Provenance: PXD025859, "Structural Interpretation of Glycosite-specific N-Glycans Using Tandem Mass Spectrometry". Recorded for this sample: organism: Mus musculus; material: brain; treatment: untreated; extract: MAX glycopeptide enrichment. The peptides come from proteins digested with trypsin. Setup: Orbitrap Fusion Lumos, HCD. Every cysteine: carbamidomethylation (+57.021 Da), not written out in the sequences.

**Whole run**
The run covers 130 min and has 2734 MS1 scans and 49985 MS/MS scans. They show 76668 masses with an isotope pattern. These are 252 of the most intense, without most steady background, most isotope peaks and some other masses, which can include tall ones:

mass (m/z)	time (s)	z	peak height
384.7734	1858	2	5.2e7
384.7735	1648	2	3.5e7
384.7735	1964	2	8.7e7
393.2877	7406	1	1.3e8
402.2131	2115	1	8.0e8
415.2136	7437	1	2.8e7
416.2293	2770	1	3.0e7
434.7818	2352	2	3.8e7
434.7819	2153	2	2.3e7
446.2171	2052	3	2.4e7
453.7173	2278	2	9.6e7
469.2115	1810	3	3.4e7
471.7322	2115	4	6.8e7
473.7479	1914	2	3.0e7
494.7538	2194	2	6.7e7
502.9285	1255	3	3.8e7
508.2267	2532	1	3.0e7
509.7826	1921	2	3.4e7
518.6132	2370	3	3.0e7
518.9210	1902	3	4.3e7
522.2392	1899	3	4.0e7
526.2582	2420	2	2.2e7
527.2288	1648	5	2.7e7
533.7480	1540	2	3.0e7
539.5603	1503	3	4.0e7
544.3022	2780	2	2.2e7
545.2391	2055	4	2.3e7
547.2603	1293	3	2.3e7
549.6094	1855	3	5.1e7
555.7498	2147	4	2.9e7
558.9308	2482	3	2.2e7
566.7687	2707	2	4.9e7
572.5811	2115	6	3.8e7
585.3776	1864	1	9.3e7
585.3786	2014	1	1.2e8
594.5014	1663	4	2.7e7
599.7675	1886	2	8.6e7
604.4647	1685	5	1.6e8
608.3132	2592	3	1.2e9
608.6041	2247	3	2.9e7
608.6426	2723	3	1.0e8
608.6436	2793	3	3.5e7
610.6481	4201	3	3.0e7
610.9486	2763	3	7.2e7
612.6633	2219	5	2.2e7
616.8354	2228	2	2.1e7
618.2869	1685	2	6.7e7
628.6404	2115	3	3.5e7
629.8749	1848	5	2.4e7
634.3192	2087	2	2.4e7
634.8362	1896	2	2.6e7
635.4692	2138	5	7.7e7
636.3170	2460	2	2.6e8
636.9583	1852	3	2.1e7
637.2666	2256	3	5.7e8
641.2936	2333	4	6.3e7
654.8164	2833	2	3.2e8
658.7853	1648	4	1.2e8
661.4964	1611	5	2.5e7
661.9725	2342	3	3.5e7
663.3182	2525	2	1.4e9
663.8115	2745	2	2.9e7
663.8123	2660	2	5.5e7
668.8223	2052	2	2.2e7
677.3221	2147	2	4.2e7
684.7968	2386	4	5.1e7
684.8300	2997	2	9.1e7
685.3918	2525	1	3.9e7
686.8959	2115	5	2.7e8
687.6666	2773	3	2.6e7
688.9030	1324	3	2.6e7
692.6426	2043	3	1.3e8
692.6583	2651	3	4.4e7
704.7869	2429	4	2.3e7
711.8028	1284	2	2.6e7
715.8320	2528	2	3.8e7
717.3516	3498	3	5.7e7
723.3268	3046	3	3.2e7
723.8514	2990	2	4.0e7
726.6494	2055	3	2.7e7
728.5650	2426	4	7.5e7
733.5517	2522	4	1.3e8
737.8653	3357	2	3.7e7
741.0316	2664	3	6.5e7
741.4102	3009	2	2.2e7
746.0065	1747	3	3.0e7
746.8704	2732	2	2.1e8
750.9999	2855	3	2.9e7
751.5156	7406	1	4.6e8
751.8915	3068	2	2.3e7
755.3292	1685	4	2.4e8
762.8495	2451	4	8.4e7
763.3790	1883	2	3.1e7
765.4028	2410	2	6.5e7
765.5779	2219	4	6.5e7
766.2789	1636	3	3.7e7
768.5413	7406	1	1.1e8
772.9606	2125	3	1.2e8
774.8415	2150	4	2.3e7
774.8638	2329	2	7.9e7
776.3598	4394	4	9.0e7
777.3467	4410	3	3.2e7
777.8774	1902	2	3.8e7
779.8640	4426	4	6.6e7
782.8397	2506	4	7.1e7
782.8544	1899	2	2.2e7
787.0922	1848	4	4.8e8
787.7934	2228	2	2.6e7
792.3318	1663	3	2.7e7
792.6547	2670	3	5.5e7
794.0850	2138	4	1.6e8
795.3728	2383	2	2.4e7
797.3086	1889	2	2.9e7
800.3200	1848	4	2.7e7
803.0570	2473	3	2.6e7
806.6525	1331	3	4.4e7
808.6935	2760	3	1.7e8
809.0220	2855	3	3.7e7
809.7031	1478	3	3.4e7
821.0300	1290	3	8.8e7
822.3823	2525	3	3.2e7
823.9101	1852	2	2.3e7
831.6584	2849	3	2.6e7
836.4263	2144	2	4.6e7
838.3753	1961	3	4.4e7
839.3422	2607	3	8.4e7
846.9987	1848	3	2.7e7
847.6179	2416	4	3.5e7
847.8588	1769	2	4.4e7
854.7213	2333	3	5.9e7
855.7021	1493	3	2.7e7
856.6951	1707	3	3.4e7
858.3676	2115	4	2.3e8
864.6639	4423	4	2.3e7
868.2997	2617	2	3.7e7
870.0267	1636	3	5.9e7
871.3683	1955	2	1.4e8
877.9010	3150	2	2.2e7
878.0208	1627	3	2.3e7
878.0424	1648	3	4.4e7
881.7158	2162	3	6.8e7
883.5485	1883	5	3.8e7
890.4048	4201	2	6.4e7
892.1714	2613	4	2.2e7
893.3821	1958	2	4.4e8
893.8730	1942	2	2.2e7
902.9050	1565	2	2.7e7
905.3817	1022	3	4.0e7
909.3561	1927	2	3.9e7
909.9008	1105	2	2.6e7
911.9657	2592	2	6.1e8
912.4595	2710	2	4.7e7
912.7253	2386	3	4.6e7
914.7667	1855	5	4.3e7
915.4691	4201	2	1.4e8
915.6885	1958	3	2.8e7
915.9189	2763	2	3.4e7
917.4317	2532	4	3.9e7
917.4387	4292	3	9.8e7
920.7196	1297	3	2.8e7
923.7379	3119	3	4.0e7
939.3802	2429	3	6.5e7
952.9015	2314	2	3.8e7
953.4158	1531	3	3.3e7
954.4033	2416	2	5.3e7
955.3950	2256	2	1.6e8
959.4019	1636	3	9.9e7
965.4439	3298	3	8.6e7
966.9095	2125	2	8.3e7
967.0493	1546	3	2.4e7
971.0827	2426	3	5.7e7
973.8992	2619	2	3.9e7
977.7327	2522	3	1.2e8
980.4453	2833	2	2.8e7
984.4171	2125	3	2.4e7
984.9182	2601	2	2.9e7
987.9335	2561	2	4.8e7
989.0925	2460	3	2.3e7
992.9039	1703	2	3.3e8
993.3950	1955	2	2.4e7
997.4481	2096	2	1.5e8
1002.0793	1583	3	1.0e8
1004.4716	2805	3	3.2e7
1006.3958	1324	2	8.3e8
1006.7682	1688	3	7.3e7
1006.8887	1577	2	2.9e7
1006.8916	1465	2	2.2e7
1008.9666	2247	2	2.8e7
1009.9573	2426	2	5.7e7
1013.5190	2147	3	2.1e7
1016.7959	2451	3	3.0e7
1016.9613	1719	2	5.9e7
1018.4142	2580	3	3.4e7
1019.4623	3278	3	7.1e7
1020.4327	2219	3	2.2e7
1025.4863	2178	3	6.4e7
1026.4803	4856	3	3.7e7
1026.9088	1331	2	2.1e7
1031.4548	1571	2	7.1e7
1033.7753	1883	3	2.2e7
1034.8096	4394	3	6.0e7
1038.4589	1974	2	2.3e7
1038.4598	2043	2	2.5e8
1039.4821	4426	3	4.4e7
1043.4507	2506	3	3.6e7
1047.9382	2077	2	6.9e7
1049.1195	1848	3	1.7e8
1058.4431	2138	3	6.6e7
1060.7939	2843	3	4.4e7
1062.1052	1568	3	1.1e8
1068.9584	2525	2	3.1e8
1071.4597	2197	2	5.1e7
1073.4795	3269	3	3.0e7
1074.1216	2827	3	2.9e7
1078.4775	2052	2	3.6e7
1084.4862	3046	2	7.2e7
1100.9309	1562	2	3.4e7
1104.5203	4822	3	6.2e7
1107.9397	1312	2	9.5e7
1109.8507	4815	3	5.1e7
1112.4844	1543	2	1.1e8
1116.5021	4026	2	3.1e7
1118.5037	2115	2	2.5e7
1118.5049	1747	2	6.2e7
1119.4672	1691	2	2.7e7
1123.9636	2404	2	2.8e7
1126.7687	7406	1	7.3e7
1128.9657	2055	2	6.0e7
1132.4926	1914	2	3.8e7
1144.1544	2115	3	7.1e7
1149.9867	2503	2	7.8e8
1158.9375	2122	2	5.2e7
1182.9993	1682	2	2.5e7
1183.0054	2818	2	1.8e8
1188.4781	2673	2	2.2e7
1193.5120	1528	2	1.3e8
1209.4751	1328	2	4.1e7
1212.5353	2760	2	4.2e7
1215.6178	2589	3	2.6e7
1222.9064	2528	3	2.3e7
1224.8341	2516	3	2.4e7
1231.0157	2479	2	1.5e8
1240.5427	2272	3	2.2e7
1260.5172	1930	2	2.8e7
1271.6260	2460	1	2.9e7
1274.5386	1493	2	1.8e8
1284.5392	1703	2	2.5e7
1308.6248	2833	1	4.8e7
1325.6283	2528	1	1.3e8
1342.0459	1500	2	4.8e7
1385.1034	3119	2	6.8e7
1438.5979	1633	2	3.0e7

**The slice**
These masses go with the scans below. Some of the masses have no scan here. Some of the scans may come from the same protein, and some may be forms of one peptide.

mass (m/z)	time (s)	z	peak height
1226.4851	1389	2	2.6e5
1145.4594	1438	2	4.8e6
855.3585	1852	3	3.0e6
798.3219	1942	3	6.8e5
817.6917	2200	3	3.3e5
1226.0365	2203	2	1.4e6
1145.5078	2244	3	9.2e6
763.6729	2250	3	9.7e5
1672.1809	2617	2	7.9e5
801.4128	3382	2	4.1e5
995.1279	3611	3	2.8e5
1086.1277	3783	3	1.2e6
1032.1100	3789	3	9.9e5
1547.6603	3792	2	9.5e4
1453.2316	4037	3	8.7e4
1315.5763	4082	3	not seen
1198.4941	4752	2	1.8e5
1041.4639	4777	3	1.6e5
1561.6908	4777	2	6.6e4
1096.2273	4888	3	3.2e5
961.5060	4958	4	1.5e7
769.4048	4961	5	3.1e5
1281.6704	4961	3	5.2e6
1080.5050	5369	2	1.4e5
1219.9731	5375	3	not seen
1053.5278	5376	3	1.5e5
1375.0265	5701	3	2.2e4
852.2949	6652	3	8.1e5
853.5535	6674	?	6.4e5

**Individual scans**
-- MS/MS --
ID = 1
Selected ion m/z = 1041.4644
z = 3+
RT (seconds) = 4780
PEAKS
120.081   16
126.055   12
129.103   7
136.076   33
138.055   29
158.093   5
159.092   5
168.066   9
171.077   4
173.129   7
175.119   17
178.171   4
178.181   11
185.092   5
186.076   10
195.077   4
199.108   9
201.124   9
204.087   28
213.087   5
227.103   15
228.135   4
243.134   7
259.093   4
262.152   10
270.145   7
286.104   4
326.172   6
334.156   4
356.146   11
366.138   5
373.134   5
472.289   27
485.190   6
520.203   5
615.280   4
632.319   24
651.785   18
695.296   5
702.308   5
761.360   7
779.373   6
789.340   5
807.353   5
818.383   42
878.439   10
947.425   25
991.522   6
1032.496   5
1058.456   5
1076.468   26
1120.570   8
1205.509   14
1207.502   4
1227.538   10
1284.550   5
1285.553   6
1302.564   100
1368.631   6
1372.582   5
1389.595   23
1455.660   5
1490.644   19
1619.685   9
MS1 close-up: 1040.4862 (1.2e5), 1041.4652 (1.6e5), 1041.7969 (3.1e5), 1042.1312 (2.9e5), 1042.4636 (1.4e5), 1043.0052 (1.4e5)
Ranking: {"ISSESFSSLSSDYLETSPEEEGECPLSR": 0.99}
Fragment annotation: 1302.564 y11; 818.383 y7; 136.076 imm. Y; 472.289 y4; 1076.468 y9; 947.425 y8; 632.319 y5; 1389.595 y12; 1490.644 y13; 651.785 y11 2+; 175.119 y1; 120.081 imm. F; 227.103 int(PE); 1205.509 y10; 356.146 int(PEE); 1227.538 b12; 262.152 y2; 201.124 b2; 199.108 int(PE-CO); 1619.685 y14; 243.134 int(LE); 270.145 b3-H2O; 173.129 a2; 761.360 y6; 485.190 int(PEEE); 1285.553 y11-H2O M+1; 185.092 int(SP); 807.353 b8-H2O; 1284.550 y11-H2O; 695.296 y12 2+; 1372.582 b13-H2O; 1058.456 y9-H2O; 158.093 y1-NH3; 228.135 y4-NH3 2+; 259.093 int(EE)

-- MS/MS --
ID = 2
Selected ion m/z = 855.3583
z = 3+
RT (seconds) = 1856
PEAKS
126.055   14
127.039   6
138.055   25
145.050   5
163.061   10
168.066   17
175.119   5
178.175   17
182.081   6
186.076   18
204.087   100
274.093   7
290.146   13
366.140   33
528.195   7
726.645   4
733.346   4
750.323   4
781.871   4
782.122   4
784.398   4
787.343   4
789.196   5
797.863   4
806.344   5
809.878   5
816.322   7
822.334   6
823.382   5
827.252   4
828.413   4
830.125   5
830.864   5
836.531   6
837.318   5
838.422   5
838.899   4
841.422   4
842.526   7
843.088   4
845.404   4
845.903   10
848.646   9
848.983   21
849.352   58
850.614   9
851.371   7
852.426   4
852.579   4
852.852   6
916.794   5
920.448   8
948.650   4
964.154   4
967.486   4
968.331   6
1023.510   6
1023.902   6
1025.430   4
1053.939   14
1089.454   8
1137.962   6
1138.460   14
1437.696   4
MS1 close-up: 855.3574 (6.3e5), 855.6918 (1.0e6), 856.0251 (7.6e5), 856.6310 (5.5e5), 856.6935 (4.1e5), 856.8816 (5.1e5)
Ranking: {"EGEAAGGDHETESTSDKETDIDDR": 0.90}
Fragment annotation: 849.352 parent-H2O 3+; 1138.460 b22 2+ M+1; 1053.939 y19 2+; 290.146 y2; 1089.454 y20 2+; 1023.902 b20 2+; 1137.962 b22 2+; 806.344 y14 2+; 175.119 y1; 1025.430 y18 2+; 750.323 y21 3+

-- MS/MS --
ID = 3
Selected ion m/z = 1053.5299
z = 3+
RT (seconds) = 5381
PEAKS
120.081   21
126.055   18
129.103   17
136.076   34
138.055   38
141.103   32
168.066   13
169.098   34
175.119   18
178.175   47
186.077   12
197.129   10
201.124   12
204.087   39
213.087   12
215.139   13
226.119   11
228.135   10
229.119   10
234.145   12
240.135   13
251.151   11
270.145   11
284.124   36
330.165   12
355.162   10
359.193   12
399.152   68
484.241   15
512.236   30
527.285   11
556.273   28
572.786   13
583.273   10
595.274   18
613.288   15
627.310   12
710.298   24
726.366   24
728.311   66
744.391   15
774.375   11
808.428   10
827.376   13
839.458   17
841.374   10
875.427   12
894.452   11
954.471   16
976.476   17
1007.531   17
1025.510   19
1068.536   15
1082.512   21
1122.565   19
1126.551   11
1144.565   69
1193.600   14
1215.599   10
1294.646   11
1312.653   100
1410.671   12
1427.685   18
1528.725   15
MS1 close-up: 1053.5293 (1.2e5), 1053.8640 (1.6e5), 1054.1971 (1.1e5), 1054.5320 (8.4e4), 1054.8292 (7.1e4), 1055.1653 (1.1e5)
Ranking: {"GSITSVQAIYVPADDLTDPAPATTFAHLDAT": 0.90}
Fragment annotation: 1312.653 y13; 1144.565 y11; 399.152 int(PADD); 284.124 int(PAD); 136.076 imm. Y; 512.236 int(PADDL); 556.273 y5; 120.081 imm. F; 1427.685 y14; 839.458 b9-H2O; 976.476 y9; 744.391 b8; 613.288 int(PADDLT); 1528.725 y15; 572.786 y11 2+; 240.135 b3-H2O; 359.193 b4; 330.165 int(DLT); 627.310 y6; 875.427 y8; 527.285 b6-H2O; 774.375 y7; 270.145 int(PAT); 1294.646 y13-H2O; 1126.551 y11-H2O; 1215.599 y12

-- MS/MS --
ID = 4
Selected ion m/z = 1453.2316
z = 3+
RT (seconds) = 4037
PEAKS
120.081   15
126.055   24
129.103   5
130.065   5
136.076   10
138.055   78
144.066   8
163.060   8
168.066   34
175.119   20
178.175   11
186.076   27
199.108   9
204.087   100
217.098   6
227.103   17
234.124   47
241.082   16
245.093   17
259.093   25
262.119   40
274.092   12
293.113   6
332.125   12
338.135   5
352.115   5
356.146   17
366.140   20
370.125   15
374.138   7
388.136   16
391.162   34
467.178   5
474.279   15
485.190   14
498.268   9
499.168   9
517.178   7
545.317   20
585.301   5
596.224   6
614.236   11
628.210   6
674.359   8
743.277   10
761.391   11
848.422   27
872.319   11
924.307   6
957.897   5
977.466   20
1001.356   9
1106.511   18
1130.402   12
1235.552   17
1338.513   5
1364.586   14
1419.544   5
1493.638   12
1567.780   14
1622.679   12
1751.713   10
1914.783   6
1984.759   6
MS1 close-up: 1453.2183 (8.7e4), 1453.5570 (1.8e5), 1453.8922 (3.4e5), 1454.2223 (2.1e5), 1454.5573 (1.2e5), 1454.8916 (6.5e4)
Ranking: {"NFEPEEEEEEEEYEEEDEEYEEEEEEESSEAGNKR": 0.90}
Fragment annotation: 234.124 a2; 262.119 b2; 391.162 b3; 848.422 y8; 545.317 y5; 175.119 y1; 977.466 y9; 1106.511 y10; 245.093 b2-NH3; 1235.552 y11; 356.146 int(EPE); 388.136 int(EEE); 474.279 y4; 370.125 int(EEE-H2O); 120.081 imm. F; 1364.586 y12; 485.190 int(EPEE); 1622.679 y14; 1493.638 y13; 761.391 y7; 614.236 int(PEEEE); 136.076 imm. Y; 1751.713 y15; 743.277 int(PEEEEE); 674.359 y6; 517.178 int(EEEE); 374.138 b3-NH3; 1914.783 y16; 338.135 int(EPE-H2O); 1419.544 y23 2+; 957.897 y16 2+

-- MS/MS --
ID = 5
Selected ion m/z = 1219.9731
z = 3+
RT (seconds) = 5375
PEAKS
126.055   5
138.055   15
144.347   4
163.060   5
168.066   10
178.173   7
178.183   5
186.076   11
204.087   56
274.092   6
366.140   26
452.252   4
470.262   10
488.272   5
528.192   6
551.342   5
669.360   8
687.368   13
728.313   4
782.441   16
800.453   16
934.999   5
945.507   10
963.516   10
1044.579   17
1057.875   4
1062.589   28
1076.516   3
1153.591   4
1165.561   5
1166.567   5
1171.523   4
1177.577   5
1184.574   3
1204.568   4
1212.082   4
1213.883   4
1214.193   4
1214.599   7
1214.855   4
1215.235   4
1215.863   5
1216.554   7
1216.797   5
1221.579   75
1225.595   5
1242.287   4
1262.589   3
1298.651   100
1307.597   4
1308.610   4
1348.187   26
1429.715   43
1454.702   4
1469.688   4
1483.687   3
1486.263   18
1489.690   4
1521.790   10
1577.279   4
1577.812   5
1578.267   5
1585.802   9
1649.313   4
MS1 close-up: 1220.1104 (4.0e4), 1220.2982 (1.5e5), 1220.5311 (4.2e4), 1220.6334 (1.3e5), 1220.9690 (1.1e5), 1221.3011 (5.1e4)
Ranking: {"SITSVQAIYVPADDLTDPAPATTFAHLDATTVLSR": 0.60}
Fragment annotation: 1298.651 y25 2+; 1429.715 y27 2+; 1062.589 b10; 1348.187 y26 2+; 1486.263 y28 2+; 1044.579 b10-H2O; 800.453 b8; 782.441 b8-H2O; 687.368 b7; 1521.790 y29 2+; 963.516 b9; 470.262 b5-H2O; 945.507 b9-H2O; 1585.802 y30 2+; 669.360 b7-H2O; 1214.599 y23 2+; 934.999 y18 2+; 488.272 b5

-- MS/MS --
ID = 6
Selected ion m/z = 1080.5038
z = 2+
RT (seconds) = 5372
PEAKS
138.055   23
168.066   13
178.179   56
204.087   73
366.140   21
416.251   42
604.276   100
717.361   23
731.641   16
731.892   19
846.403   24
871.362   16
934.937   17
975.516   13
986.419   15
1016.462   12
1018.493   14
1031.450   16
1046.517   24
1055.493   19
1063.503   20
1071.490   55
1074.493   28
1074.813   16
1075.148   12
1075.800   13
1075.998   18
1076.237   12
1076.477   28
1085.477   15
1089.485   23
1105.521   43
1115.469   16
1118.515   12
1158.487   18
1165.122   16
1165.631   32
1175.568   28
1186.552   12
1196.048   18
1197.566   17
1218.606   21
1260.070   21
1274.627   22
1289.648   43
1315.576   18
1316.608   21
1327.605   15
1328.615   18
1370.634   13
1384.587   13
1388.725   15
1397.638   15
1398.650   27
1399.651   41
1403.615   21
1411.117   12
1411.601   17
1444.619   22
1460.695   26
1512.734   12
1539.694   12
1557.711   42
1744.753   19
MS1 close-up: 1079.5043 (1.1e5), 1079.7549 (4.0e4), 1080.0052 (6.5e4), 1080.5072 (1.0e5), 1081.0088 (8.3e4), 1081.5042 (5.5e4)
Ranking: {"MSSFGDFVALSDICDVPTAK": 0.90}
Fragment annotation: 1071.490 parent-H2O 2+; 1289.648 y12; 1105.521 y10; 416.251 y4; 1218.606 y11; 1055.493 b10; 1744.753 b16; 871.362 b8; 1388.725 y13; 1018.493 y9; 1370.634 b13
Another precursor seems to contribute: EYFGGFGEVESIELPMDNK (2+), giving 604.276 y5; 717.361 y6; 846.403 y7; 1046.517 y9; 1115.469 b10; 1175.568 y10; 1274.627 y11; 1460.695 y13; 1557.711 b14

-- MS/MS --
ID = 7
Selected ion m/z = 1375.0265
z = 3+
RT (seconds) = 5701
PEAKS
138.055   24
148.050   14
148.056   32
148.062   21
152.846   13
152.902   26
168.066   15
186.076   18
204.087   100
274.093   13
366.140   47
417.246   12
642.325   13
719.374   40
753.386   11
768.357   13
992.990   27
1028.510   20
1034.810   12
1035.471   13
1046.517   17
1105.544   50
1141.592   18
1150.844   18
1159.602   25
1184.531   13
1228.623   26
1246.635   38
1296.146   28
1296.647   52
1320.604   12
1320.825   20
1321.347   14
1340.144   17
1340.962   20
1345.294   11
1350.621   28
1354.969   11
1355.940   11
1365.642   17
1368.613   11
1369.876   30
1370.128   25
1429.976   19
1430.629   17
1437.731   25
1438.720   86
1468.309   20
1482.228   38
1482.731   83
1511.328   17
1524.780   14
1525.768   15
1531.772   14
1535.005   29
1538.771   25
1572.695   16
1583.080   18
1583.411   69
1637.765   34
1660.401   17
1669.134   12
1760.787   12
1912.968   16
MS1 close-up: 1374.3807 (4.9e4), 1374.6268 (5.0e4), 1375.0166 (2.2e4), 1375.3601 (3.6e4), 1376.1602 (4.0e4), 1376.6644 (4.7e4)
Ranking: {"TWAVSSVDTVLSPTSPGNLPQPESFSPPSSISNIAFYNK with an M+1 precursor": 0.30, "TWAVSSVDTVISPTSPGNLPQPESFSPPSSISNIAFYNK with an M+1 precursor": 0.30}
The sequence fits with Ile and with Leu.
Fragment annotation for the leading candidate: 1438.720 y27 2+; 1482.731 y28 2+ M+1; 1296.647 y24 2+ M+1; 1105.544 y20 2+; 719.374 y13 2+; 1246.635 b12; 1482.228 y28 2+; 1296.146 y24 2+; 992.990 y18 2+; 1228.623 b12-H2O; 1159.602 b11; 1437.731 y13; 1538.771 y29 2+; 1028.510 b10-H2O; 1141.592 b11-H2O; 1046.517 b10; 1912.968 b19; 1524.780 y14; 1531.772 b15; 642.325 y5

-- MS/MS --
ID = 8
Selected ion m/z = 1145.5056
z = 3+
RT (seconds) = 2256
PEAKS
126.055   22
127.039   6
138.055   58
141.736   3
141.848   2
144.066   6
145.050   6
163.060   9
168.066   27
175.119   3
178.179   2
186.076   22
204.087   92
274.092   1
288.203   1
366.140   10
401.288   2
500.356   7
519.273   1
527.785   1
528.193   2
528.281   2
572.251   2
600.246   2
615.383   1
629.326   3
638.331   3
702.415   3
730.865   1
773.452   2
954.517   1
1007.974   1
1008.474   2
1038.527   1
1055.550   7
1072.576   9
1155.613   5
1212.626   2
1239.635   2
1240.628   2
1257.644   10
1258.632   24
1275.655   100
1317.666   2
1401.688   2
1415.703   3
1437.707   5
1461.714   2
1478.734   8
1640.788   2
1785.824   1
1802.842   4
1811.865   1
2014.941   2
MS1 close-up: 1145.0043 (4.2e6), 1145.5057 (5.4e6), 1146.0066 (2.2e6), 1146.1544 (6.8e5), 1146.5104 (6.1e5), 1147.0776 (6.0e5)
Ranking: {"QGNASDVILR carrying about 2362 Da of N-glycan of unsettled composition": 0.90}
Fragment annotation: 1275.655 Y1; 204.087 oxonium HexNAc; 138.055 oxonium HexNAc fragment; 168.066 oxonium HexNAc-2H2O; 186.076 oxonium HexNAc-H2O; 366.140 oxonium HexHexNAc; 1072.576 Y0; 1478.734 Y2; 500.356 y4; 144.066 oxonium HexNAc fragment; 1802.842 Y4; 175.119 y1; 638.331 Y1 2+; 702.415 y6; 1640.788 Y3; 401.288 y3; 528.193 oxonium Hex2HexNAc; 773.452 y7; 615.383 y5; 288.203 y2

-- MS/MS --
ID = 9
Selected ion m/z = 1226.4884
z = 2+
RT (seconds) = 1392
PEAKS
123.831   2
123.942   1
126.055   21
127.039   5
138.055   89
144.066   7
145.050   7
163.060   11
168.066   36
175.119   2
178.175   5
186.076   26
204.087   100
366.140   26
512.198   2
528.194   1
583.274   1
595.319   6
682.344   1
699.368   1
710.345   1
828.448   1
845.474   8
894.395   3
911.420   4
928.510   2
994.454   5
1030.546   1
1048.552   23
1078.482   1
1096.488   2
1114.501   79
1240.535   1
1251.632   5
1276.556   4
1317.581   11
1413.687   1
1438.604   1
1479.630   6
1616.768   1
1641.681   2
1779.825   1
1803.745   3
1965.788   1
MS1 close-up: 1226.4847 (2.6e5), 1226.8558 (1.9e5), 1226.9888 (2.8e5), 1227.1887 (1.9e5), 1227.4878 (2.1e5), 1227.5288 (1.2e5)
Ranking: {"SNDSGIYR, glycosylated (about 1541 Da of glycan, composition uncertain)": 0.90}
Fragment annotation: 204.087 oxonium HexNAc; 138.055 oxonium HexNAc fragment; 1114.501 Y1; 168.066 oxonium HexNAc-2H2O; 186.076 oxonium HexNAc-H2O; 366.140 oxonium HexHexNAc; 1317.581 Y2; 144.066 oxonium HexNAc fragment; 595.319 y5; 1479.630 Y3; 911.420 Y0; 1803.745 Y5; 1641.681 Y4; 175.119 y1; 528.194 oxonium Hex2HexNAc; 710.345 y6

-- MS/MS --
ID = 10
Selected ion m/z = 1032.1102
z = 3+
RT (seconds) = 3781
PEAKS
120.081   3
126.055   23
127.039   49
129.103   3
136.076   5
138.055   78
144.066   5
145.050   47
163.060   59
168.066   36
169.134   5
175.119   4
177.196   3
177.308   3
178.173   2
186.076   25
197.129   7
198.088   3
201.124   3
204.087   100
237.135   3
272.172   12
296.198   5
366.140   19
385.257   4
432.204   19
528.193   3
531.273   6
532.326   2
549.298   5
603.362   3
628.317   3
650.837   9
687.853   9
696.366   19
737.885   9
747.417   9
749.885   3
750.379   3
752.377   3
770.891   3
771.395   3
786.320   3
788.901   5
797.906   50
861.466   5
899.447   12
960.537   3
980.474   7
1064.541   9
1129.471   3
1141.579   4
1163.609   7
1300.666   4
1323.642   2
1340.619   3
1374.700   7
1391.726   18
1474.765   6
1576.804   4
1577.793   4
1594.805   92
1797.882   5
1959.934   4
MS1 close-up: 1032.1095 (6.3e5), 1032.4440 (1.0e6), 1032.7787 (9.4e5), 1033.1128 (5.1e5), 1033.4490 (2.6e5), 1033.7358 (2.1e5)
Ranking: {"FFHVN(+1702.58)GSAFLPR": 0.90}
Fragment annotation: 204.087 oxonium HexNAc; 1594.805 Y1; 138.055 oxonium HexNAc fragment; 797.906 Y1 2+; 168.066 oxonium HexNAc-2H2O; 186.076 oxonium HexNAc-H2O; 432.204 b3; 366.140 oxonium HexHexNAc; 696.366 Y0 2+; 1391.726 Y0; 899.447 Y2 2+; 272.172 y2; 747.417 y7; 980.474 Y3 2+; 531.273 b4; 144.066 oxonium HexNAc fragment; 549.298 y10 2+; 1797.882 Y2; 861.466 y8; 1959.934 Y3; 385.257 y3; 175.119 y1; 528.193 oxonium Hex2HexNAc; 237.135 int(HV); 120.081 imm. F; 960.537 y9; 603.362 y5; 532.326 y4

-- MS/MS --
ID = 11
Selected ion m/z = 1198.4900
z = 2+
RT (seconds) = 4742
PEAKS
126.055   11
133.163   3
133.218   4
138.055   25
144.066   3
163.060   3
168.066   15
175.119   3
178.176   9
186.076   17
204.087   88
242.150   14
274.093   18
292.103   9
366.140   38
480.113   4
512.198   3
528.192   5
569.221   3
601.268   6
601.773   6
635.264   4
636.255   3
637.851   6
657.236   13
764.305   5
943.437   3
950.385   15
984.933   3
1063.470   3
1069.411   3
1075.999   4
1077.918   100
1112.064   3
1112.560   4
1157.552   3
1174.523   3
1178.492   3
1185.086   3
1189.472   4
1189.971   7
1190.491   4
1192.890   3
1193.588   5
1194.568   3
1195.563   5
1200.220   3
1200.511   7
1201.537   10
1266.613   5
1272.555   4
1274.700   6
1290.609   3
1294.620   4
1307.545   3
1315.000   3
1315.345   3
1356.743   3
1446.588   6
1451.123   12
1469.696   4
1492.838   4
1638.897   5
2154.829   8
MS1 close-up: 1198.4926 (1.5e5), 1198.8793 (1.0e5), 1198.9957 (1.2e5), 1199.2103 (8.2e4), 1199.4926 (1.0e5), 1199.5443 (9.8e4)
Ranking: {"IQPFDDDEEEDIWEDDETR": 0.90}
Fragment annotation: 1077.918 y17 2+; 950.385 y7; 242.150 b2; 2154.829 y17; 1189.971 parent-NH3 2+; 1446.588 b12; 764.305 y6; 635.264 y5; 1178.492 y9; 175.119 y1; 1063.470 y8; 1307.545 y10; 1069.411 y17-NH3 2+

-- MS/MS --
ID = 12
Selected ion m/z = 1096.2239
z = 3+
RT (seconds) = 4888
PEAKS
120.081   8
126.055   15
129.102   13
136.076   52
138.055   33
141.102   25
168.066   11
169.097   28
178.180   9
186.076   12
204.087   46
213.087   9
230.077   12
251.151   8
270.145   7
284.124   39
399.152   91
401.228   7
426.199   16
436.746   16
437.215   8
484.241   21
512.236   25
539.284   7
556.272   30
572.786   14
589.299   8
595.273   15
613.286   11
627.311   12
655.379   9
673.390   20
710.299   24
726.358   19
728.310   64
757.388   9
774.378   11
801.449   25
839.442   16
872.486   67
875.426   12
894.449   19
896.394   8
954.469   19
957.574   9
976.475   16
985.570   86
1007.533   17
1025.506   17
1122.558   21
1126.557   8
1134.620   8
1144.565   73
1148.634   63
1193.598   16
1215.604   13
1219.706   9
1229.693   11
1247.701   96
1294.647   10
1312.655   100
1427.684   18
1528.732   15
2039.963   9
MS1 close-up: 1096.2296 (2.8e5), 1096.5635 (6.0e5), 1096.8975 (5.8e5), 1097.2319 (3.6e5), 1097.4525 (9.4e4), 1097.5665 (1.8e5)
Compared with scan 3, the neutral mass is about 128.08 Da heavier. Recurring here: scan 3's y8, y9, y11, y11 2+, y12, y13, y14 and y15. Shifted by that mass: scan 3's b8 to 872.486 (b9 here).
Ranking: {"KGSITSVQAIYVPADDLTDPAPATTFAHLDAT": 0.99}
Fragment annotation: 1312.655 y13; 1247.701 b12; 399.152 int(PADD); 985.570 b10; 1144.565 y11; 872.486 b9; 1148.634 b11; 136.076 imm. Y; 284.124 int(PAD); 556.272 y5; 169.097 b2-NH3; 512.236 int(PADDL); 801.449 b8; 673.390 b7; 1427.684 y14; 436.746 b9 2+; 976.475 y9; 1528.732 y15; 572.786 y11 2+; 1215.604 y12; 627.311 y6; 875.426 y8; 1229.693 b12-H2O; 774.378 y7; 613.286 int(PADDLT); 1294.647 y13-H2O; 957.574 a10; 1219.706 a12; 213.087 int(DP); 2039.963 y20; 655.379 b7-H2O; 437.215 int(AHLD); 1126.557 y11-H2O; 589.299 int(PATTFA); 120.081 imm. F; 251.151 int(HL); 539.284 int(PAPATT); 401.228 b8 2+; 270.145 int(PAT)

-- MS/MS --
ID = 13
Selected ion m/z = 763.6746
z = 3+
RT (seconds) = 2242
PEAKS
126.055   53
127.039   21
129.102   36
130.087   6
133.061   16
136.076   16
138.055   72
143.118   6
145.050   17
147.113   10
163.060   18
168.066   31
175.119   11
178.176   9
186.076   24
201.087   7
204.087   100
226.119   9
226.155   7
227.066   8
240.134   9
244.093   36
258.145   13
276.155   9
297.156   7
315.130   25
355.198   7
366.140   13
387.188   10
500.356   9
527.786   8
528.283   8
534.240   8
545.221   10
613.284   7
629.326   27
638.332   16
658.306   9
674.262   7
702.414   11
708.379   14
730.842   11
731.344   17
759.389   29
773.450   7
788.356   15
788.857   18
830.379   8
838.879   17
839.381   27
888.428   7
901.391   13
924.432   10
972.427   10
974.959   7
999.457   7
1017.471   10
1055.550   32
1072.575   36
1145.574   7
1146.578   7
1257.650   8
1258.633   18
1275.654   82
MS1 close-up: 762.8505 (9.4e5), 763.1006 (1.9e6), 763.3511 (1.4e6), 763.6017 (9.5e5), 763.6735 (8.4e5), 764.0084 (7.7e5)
Ranking: {"QGN(+1216.42)ASDVILR": 0.90}
Fragment annotation: 204.087 oxonium HexNAc; 1275.654 Y1; 138.055 oxonium HexNAc fragment; 1072.575 Y0; 168.066 oxonium HexNAc-2H2O; 186.076 oxonium HexNAc-H2O; 638.332 Y1 2+; 366.140 oxonium HexHexNAc; 175.119 y1; 702.414 y6; 500.356 y4; 773.450 y7

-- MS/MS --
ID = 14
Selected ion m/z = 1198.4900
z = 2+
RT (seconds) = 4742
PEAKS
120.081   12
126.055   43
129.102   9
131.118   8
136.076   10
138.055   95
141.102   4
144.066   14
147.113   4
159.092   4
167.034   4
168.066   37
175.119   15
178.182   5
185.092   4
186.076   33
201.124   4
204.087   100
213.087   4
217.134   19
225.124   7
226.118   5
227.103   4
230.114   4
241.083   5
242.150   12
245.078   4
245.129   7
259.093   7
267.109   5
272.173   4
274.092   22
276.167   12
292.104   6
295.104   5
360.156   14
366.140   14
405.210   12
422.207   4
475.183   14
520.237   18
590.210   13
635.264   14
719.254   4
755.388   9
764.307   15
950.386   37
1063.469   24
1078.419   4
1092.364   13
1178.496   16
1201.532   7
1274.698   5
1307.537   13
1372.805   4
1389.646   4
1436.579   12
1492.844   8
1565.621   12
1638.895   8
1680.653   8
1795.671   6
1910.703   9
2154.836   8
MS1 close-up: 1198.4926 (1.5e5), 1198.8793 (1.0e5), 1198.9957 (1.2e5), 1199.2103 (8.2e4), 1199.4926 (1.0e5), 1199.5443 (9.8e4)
Same precursor as scan 11 and at about the same time. Shared peaks include that scan's y1, y5, y6, y7, y8, y9, y10 and y17.
Ranking: {"IQPFDDDEEEDIWEDDETR": 0.99}
Fragment annotation: 950.386 y7; 1063.469 y8; 520.237 y4; 1178.496 y9; 764.307 y6; 175.119 y1; 635.264 y5; 360.156 int(PFD); 475.183 int(PFDD); 1307.537 y10; 590.210 int(PFDDD); 242.150 b2; 276.167 y2; 1436.579 y11; 405.210 y3; 120.081 imm. F; 1565.621 y12; 1910.703 y15; 2154.836 y17; 1680.653 y13; 225.124 b2-NH3; 1795.671 y14; 719.254 int(PFDDDE); 159.092 imm. W

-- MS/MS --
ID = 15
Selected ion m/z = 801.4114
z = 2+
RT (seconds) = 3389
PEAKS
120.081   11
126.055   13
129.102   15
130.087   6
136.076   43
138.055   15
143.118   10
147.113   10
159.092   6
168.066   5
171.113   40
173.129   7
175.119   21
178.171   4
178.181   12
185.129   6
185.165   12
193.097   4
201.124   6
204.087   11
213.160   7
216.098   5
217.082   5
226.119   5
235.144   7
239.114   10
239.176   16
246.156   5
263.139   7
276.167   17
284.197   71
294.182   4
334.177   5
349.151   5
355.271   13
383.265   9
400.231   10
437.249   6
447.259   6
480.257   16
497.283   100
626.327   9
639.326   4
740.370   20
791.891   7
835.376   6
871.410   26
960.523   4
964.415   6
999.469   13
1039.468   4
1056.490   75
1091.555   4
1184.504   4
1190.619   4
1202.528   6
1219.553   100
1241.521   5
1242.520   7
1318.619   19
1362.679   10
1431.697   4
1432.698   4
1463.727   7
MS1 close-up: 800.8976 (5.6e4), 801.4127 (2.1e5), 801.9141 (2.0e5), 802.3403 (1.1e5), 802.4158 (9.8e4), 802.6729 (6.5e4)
Ranking: {"VALVYGQMNEPPGAR": 0.99}
Fragment annotation: 1219.553 y11; 497.283 y5; 1056.490 y10; 284.197 b3; 136.076 imm. Y; 171.113 b2; 871.410 y8; 175.119 y1; 740.370 y7; 1318.619 y12; 480.257 y5-NH3; 999.469 y9; 355.271 a4; 185.165 int(LV-CO); 143.118 a2; 400.231 y4; 626.327 y6; 383.265 b4; 263.139 int(VY); 235.144 int(VY-CO); 213.160 int(LV); 1202.528 y11-NH3; 185.129 int(AL); 447.259 int(ALVY); 349.151 int(YGQ); 246.156 y2; 226.119 int(PGA); 1432.698 y13 M+1; 1431.697 y13; 1039.468 y10-NH3

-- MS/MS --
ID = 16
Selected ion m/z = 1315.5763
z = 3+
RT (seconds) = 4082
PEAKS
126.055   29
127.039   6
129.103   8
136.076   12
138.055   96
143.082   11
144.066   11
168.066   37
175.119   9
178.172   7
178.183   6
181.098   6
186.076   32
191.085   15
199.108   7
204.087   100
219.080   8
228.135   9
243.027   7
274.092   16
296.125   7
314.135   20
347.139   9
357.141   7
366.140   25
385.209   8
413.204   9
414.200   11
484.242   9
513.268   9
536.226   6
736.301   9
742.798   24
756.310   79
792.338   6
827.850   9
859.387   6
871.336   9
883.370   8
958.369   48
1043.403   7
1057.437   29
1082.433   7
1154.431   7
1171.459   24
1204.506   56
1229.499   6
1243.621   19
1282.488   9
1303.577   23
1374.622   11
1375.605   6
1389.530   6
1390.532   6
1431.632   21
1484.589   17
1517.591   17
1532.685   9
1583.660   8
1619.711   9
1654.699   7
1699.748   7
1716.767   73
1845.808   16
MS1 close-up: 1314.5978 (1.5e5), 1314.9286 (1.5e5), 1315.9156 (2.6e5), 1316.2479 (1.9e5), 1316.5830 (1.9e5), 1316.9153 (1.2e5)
Ranking: {"SMQPGSDQNHFCQPTDVAVEPSTGAVFVSDGYCNSR": 0.99}
Fragment annotation: 756.310 y6; 1716.767 y16; 1204.506 y10; 958.369 y8; 1057.437 y9; 1303.577 y11; 1431.632 y13; 314.135 int(PTD); 1517.591 b13; 1845.808 y17; 191.085 a2; 136.076 imm. Y; 414.200 int(PSTGA); 1374.622 y12; 484.242 int(PTDVA); 871.336 y7; 175.119 y1; 413.204 int(PTDV); 347.139 b3; 513.268 int(PSTGAV); 228.135 int(GAV); 1532.685 y14; 1619.711 y15; 385.209 int(DVAV); 219.080 b2; 357.141 int(PGSD); 1082.433 b10; 199.108 int(PT); 296.125 int(PTD-H2O); 1699.748 y16-NH3; 181.098 int(PT-H2O); 1390.532 b12 M+1; 1229.499 b11; 1389.530 b12; 536.226 y4

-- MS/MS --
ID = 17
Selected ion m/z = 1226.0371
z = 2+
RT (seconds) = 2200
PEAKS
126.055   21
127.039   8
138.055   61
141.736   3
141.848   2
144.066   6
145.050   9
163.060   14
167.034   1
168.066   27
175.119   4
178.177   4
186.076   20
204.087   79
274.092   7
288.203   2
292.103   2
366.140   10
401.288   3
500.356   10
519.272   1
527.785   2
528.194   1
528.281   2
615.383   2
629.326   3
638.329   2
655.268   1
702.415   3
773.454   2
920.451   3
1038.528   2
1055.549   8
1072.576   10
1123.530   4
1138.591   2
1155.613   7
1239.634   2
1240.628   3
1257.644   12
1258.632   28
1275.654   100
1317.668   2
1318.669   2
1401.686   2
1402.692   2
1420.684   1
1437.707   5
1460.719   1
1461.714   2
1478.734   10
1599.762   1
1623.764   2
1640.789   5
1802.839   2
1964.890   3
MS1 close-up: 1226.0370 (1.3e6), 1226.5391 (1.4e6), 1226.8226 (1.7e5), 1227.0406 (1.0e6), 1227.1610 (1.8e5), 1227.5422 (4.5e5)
Ranking: {"QGNASDVILR plus an N-glycan near 1378 Da; its composition is open": 0.90}
Fragment annotation: 1275.654 Y1; 204.087 oxonium HexNAc; 138.055 oxonium HexNAc fragment; 168.066 oxonium HexNAc-2H2O; 186.076 oxonium HexNAc-H2O; 366.140 oxonium HexHexNAc; 1478.734 Y2; 1072.576 Y0; 500.356 y4; 144.066 oxonium HexNAc fragment; 1640.789 Y3; 175.119 y1; 1964.890 Y5; 702.415 y6; 401.288 y3; 615.383 y5; 1802.839 Y4; 773.454 y7; 288.203 y2; 638.329 Y1 2+; 655.268 b7-NH3; 528.194 oxonium Hex2HexNAc

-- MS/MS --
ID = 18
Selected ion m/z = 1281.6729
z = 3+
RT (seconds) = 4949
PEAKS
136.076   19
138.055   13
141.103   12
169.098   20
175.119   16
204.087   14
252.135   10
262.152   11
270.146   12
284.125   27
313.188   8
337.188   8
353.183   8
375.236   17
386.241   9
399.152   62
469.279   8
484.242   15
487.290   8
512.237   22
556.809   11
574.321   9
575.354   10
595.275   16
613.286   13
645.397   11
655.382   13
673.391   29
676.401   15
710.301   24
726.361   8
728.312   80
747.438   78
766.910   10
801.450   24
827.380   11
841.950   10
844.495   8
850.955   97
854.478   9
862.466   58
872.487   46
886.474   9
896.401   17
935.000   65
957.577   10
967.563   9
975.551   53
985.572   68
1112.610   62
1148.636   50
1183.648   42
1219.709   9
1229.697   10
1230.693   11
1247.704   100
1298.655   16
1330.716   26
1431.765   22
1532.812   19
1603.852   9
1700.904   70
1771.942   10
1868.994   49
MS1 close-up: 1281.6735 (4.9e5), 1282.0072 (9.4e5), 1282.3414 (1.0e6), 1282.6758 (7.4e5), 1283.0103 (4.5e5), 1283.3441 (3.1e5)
Against scan 12, the neutral mass is about 556.35 Da heavier. Recurring here: scan 12's b7, b8, b9, b10, b11 and b12. Moved by the same mass: scan 12's y5 to 1112.610 (y10 here), y6 to 1183.648 (y11 here), y7 to 1330.716 (y12 here), y8 to 1431.765 (y13 here), y9 to 1532.812 (y14 here).
Ranking: {"KGSITSVQAIYVPADDLTDPAPATTFAHLDATTVLSR": 0.99}
Fragment annotation: 1247.704 b12; 850.955 y16 2+; 747.438 y7; 1700.904 y16; 985.572 b10; 935.000 y18 2+; 399.152 int(PADD); 1112.610 y10; 862.466 y8; 975.551 y9; 1148.636 b11; 1868.994 y18; 872.487 b9; 1183.648 y11; 673.391 b7; 284.125 int(PAD); 1330.716 y12; 801.450 b8; 1431.765 y13; 512.237 int(PADDL); 169.098 b2-NH3; 136.076 imm. Y; 1532.812 y14; 375.236 y3; 1298.655 y25 2+; 175.119 y1; 676.401 y6; 613.286 int(PADDLT); 655.382 b7-H2O; 270.146 int(PAT); 645.397 a7; 556.809 y10 2+; 262.152 y2; 1230.693 b12-H2O M+1; 841.950 y16-H2O 2+; 1229.697 b12-H2O; 766.910 y14 2+; 1771.942 y17; 957.577 a10; 575.354 y5; 252.135 int(PAT-H2O); 386.241 b4; 1603.852 y15; 574.321 b6; 1219.709 a12; 967.563 b10-H2O; 854.478 b9-H2O; 886.474 y17 2+; 487.290 b5; 469.279 b5-H2O; 313.188 int(QAI); 337.188 int(PAPA); 844.495 a9

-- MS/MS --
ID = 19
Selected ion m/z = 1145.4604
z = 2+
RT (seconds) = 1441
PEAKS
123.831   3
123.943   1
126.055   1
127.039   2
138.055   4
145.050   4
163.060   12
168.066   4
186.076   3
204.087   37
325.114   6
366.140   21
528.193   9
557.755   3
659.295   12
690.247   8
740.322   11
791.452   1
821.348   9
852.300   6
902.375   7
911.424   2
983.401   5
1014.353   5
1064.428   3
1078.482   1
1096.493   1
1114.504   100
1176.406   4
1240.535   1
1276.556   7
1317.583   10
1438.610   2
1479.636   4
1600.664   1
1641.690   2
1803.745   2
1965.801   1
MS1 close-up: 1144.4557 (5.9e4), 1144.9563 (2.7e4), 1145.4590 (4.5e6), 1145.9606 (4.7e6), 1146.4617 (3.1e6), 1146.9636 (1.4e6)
Ranking: unknown

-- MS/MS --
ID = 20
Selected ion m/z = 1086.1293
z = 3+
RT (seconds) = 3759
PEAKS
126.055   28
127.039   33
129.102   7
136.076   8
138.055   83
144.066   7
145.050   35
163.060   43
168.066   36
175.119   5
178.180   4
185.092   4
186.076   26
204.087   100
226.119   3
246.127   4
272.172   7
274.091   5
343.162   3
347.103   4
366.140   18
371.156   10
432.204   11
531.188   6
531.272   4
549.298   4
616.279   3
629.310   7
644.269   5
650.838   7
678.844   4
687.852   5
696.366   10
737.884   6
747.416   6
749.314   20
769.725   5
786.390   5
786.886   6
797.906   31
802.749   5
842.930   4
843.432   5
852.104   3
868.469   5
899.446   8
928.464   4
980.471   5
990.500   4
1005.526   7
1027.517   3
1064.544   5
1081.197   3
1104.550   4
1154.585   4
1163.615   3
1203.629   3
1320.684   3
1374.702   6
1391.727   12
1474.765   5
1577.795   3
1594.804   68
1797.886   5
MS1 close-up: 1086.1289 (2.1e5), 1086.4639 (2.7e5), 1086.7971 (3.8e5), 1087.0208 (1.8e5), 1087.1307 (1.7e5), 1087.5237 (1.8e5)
Ranking: {"FFHVN(+1864.63)GSAFLPR": 0.90}
Fragment annotation: 204.087 oxonium HexNAc; 138.055 oxonium HexNAc fragment; 1594.804 Y1; 168.066 oxonium HexNAc-2H2O; 797.906 Y1 2+; 186.076 oxonium HexNAc-H2O; 366.140 oxonium HexHexNAc; 1391.727 Y0; 432.204 b3; 696.366 Y0 2+; 899.446 Y2 2+; 144.066 oxonium HexNAc fragment; 272.172 y2; 747.416 y7; 175.119 y1; 980.471 Y3 2+; 1797.886 Y2; 549.298 y10 2+; 531.272 b4; 343.162 b6-NH3 2+

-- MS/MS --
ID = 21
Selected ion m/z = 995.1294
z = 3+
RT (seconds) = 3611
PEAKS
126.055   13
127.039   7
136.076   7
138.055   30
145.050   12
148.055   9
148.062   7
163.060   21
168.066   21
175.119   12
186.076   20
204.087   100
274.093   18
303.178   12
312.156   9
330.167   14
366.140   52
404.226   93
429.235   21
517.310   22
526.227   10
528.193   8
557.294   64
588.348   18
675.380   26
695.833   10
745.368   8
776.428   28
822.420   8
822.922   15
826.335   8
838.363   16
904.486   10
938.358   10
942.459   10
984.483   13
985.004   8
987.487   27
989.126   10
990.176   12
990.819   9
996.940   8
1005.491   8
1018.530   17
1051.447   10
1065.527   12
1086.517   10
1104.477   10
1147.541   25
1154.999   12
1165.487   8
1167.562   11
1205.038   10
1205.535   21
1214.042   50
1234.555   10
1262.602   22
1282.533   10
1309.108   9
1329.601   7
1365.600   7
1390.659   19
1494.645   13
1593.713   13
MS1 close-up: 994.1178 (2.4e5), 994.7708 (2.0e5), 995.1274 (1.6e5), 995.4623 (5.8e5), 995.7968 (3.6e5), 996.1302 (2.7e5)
Ranking: {"VTEVQPSDQYSMEVQDENQTSAITQR": 0.99}
Fragment annotation: 404.226 y3; 557.294 b5; 1214.042 y21 2+; 776.428 y7; 675.380 y6; 517.310 y4; 1262.602 y11; 429.235 b4; 1205.535 y21-NH3 2+; 1390.659 y12; 588.348 y5; 1018.530 y9; 330.167 b3; 1494.645 b13; 1593.713 b14; 303.178 y2; 175.119 y1; 904.486 y8; 1205.038 y21-H2O 2+; 989.126 parent-H2O 3+; 1234.555 b11; 695.833 y12 2+; 312.156 b3-H2O; 745.368 y13 2+; 136.076 imm. Y; 1365.600 b12

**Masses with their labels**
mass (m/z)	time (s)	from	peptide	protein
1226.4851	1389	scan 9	SNDSGIYR with an N-glycan of about 1541 Da, composition not settled	Acan
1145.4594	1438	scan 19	unlabelled	-
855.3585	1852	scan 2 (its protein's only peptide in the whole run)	EGEAAGGDHETESTSDKETDIDDR	Cds1 (rests on one peptide)
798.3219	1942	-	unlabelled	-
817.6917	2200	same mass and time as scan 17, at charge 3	QGNASDVILR plus an N-glycan near 1378 Da; its composition is open	Btbd17
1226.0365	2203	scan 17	QGNASDVILR plus an N-glycan near 1378 Da; its composition is open	Btbd17
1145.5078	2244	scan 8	QGNASDVILR carrying about 2362 Da of N-glycan of unsettled composition	Btbd17
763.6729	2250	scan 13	QGN(+1216.42)ASDVILR	Btbd17
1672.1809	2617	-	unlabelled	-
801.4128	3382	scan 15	VALVYGQMNEPPGAR	Atp5f1b
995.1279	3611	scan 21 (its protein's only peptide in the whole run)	VTEVQPSDQYSMEVQDENQTSAITQR	Tanc2 (rests on one peptide)
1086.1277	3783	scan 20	FFHVN(+1864.63)GSAFLPR	Btbd17
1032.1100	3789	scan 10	FFHVN(+1702.58)GSAFLPR	Btbd17
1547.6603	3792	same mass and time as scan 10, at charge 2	FFHVN(+1702.58)GSAFLPR	Btbd17
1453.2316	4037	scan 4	NFEPEEEEEEEEYEEEDEEYEEEEEEESSEAGNKR	Mical3
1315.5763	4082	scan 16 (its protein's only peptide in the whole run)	SMQPGSDQNHFCQPTDVAVEPSTGAVFVSDGYCNSR	Pam (rests on one peptide)
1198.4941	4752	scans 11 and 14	IQPFDDDEEEDIWEDDETR	Ppp6r2
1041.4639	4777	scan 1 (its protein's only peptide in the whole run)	ISSESFSSLSSDYLETSPEEEGECPLSR	Gucy1a2 (rests on one peptide)
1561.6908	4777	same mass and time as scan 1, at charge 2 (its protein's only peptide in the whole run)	ISSESFSSLSSDYLETSPEEEGECPLSR	Gucy1a2 (rests on one peptide)
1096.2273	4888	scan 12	KGSITSVQAIYVPADDLTDPAPATTFAHLDAT	Atp5f1b
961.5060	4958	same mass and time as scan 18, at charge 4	KGSITSVQAIYVPADDLTDPAPATTFAHLDATTVLSR	Atp5f1b
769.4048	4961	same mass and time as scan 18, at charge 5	KGSITSVQAIYVPADDLTDPAPATTFAHLDATTVLSR	Atp5f1b
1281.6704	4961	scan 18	KGSITSVQAIYVPADDLTDPAPATTFAHLDATTVLSR	Atp5f1b
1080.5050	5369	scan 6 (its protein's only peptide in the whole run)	MSSFGDFVALSDICDVPTAK	Atic (rests on one peptide)
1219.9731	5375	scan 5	SITSVQAIYVPADDLTDPAPATTFAHLDATTVLSR (uncertain)	Atp5f1b, if the peptide is right
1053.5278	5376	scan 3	GSITSVQAIYVPADDLTDPAPATTFAHLDAT	Atp5f1b
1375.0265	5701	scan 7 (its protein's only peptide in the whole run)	TWAVSSVDTVLSPTSPGNLPQPESFSPPSSISNIAFYNK with an M+1 precursor (only a guess)	Tanc2, if the peptide is right (rests on one peptide)
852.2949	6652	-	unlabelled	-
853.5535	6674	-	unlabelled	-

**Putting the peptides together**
- Scans 3, 12, 15 and 18: 4 peptides of ATP synthase F(1) complex catalytic subunit beta, mitochondrial (Atp5f1b, P56480). These scans cover residues 265-279 and 351-387 of its 529 residues. Scan 5 may belong here too.
- Scans 8, 10, 13, 17 and 20: 2 peptides of BTB/POZ domain-containing protein 17 (Btbd17, Q9DB72). These scans cover residues 59-68 and 303-314 of its 478 residues.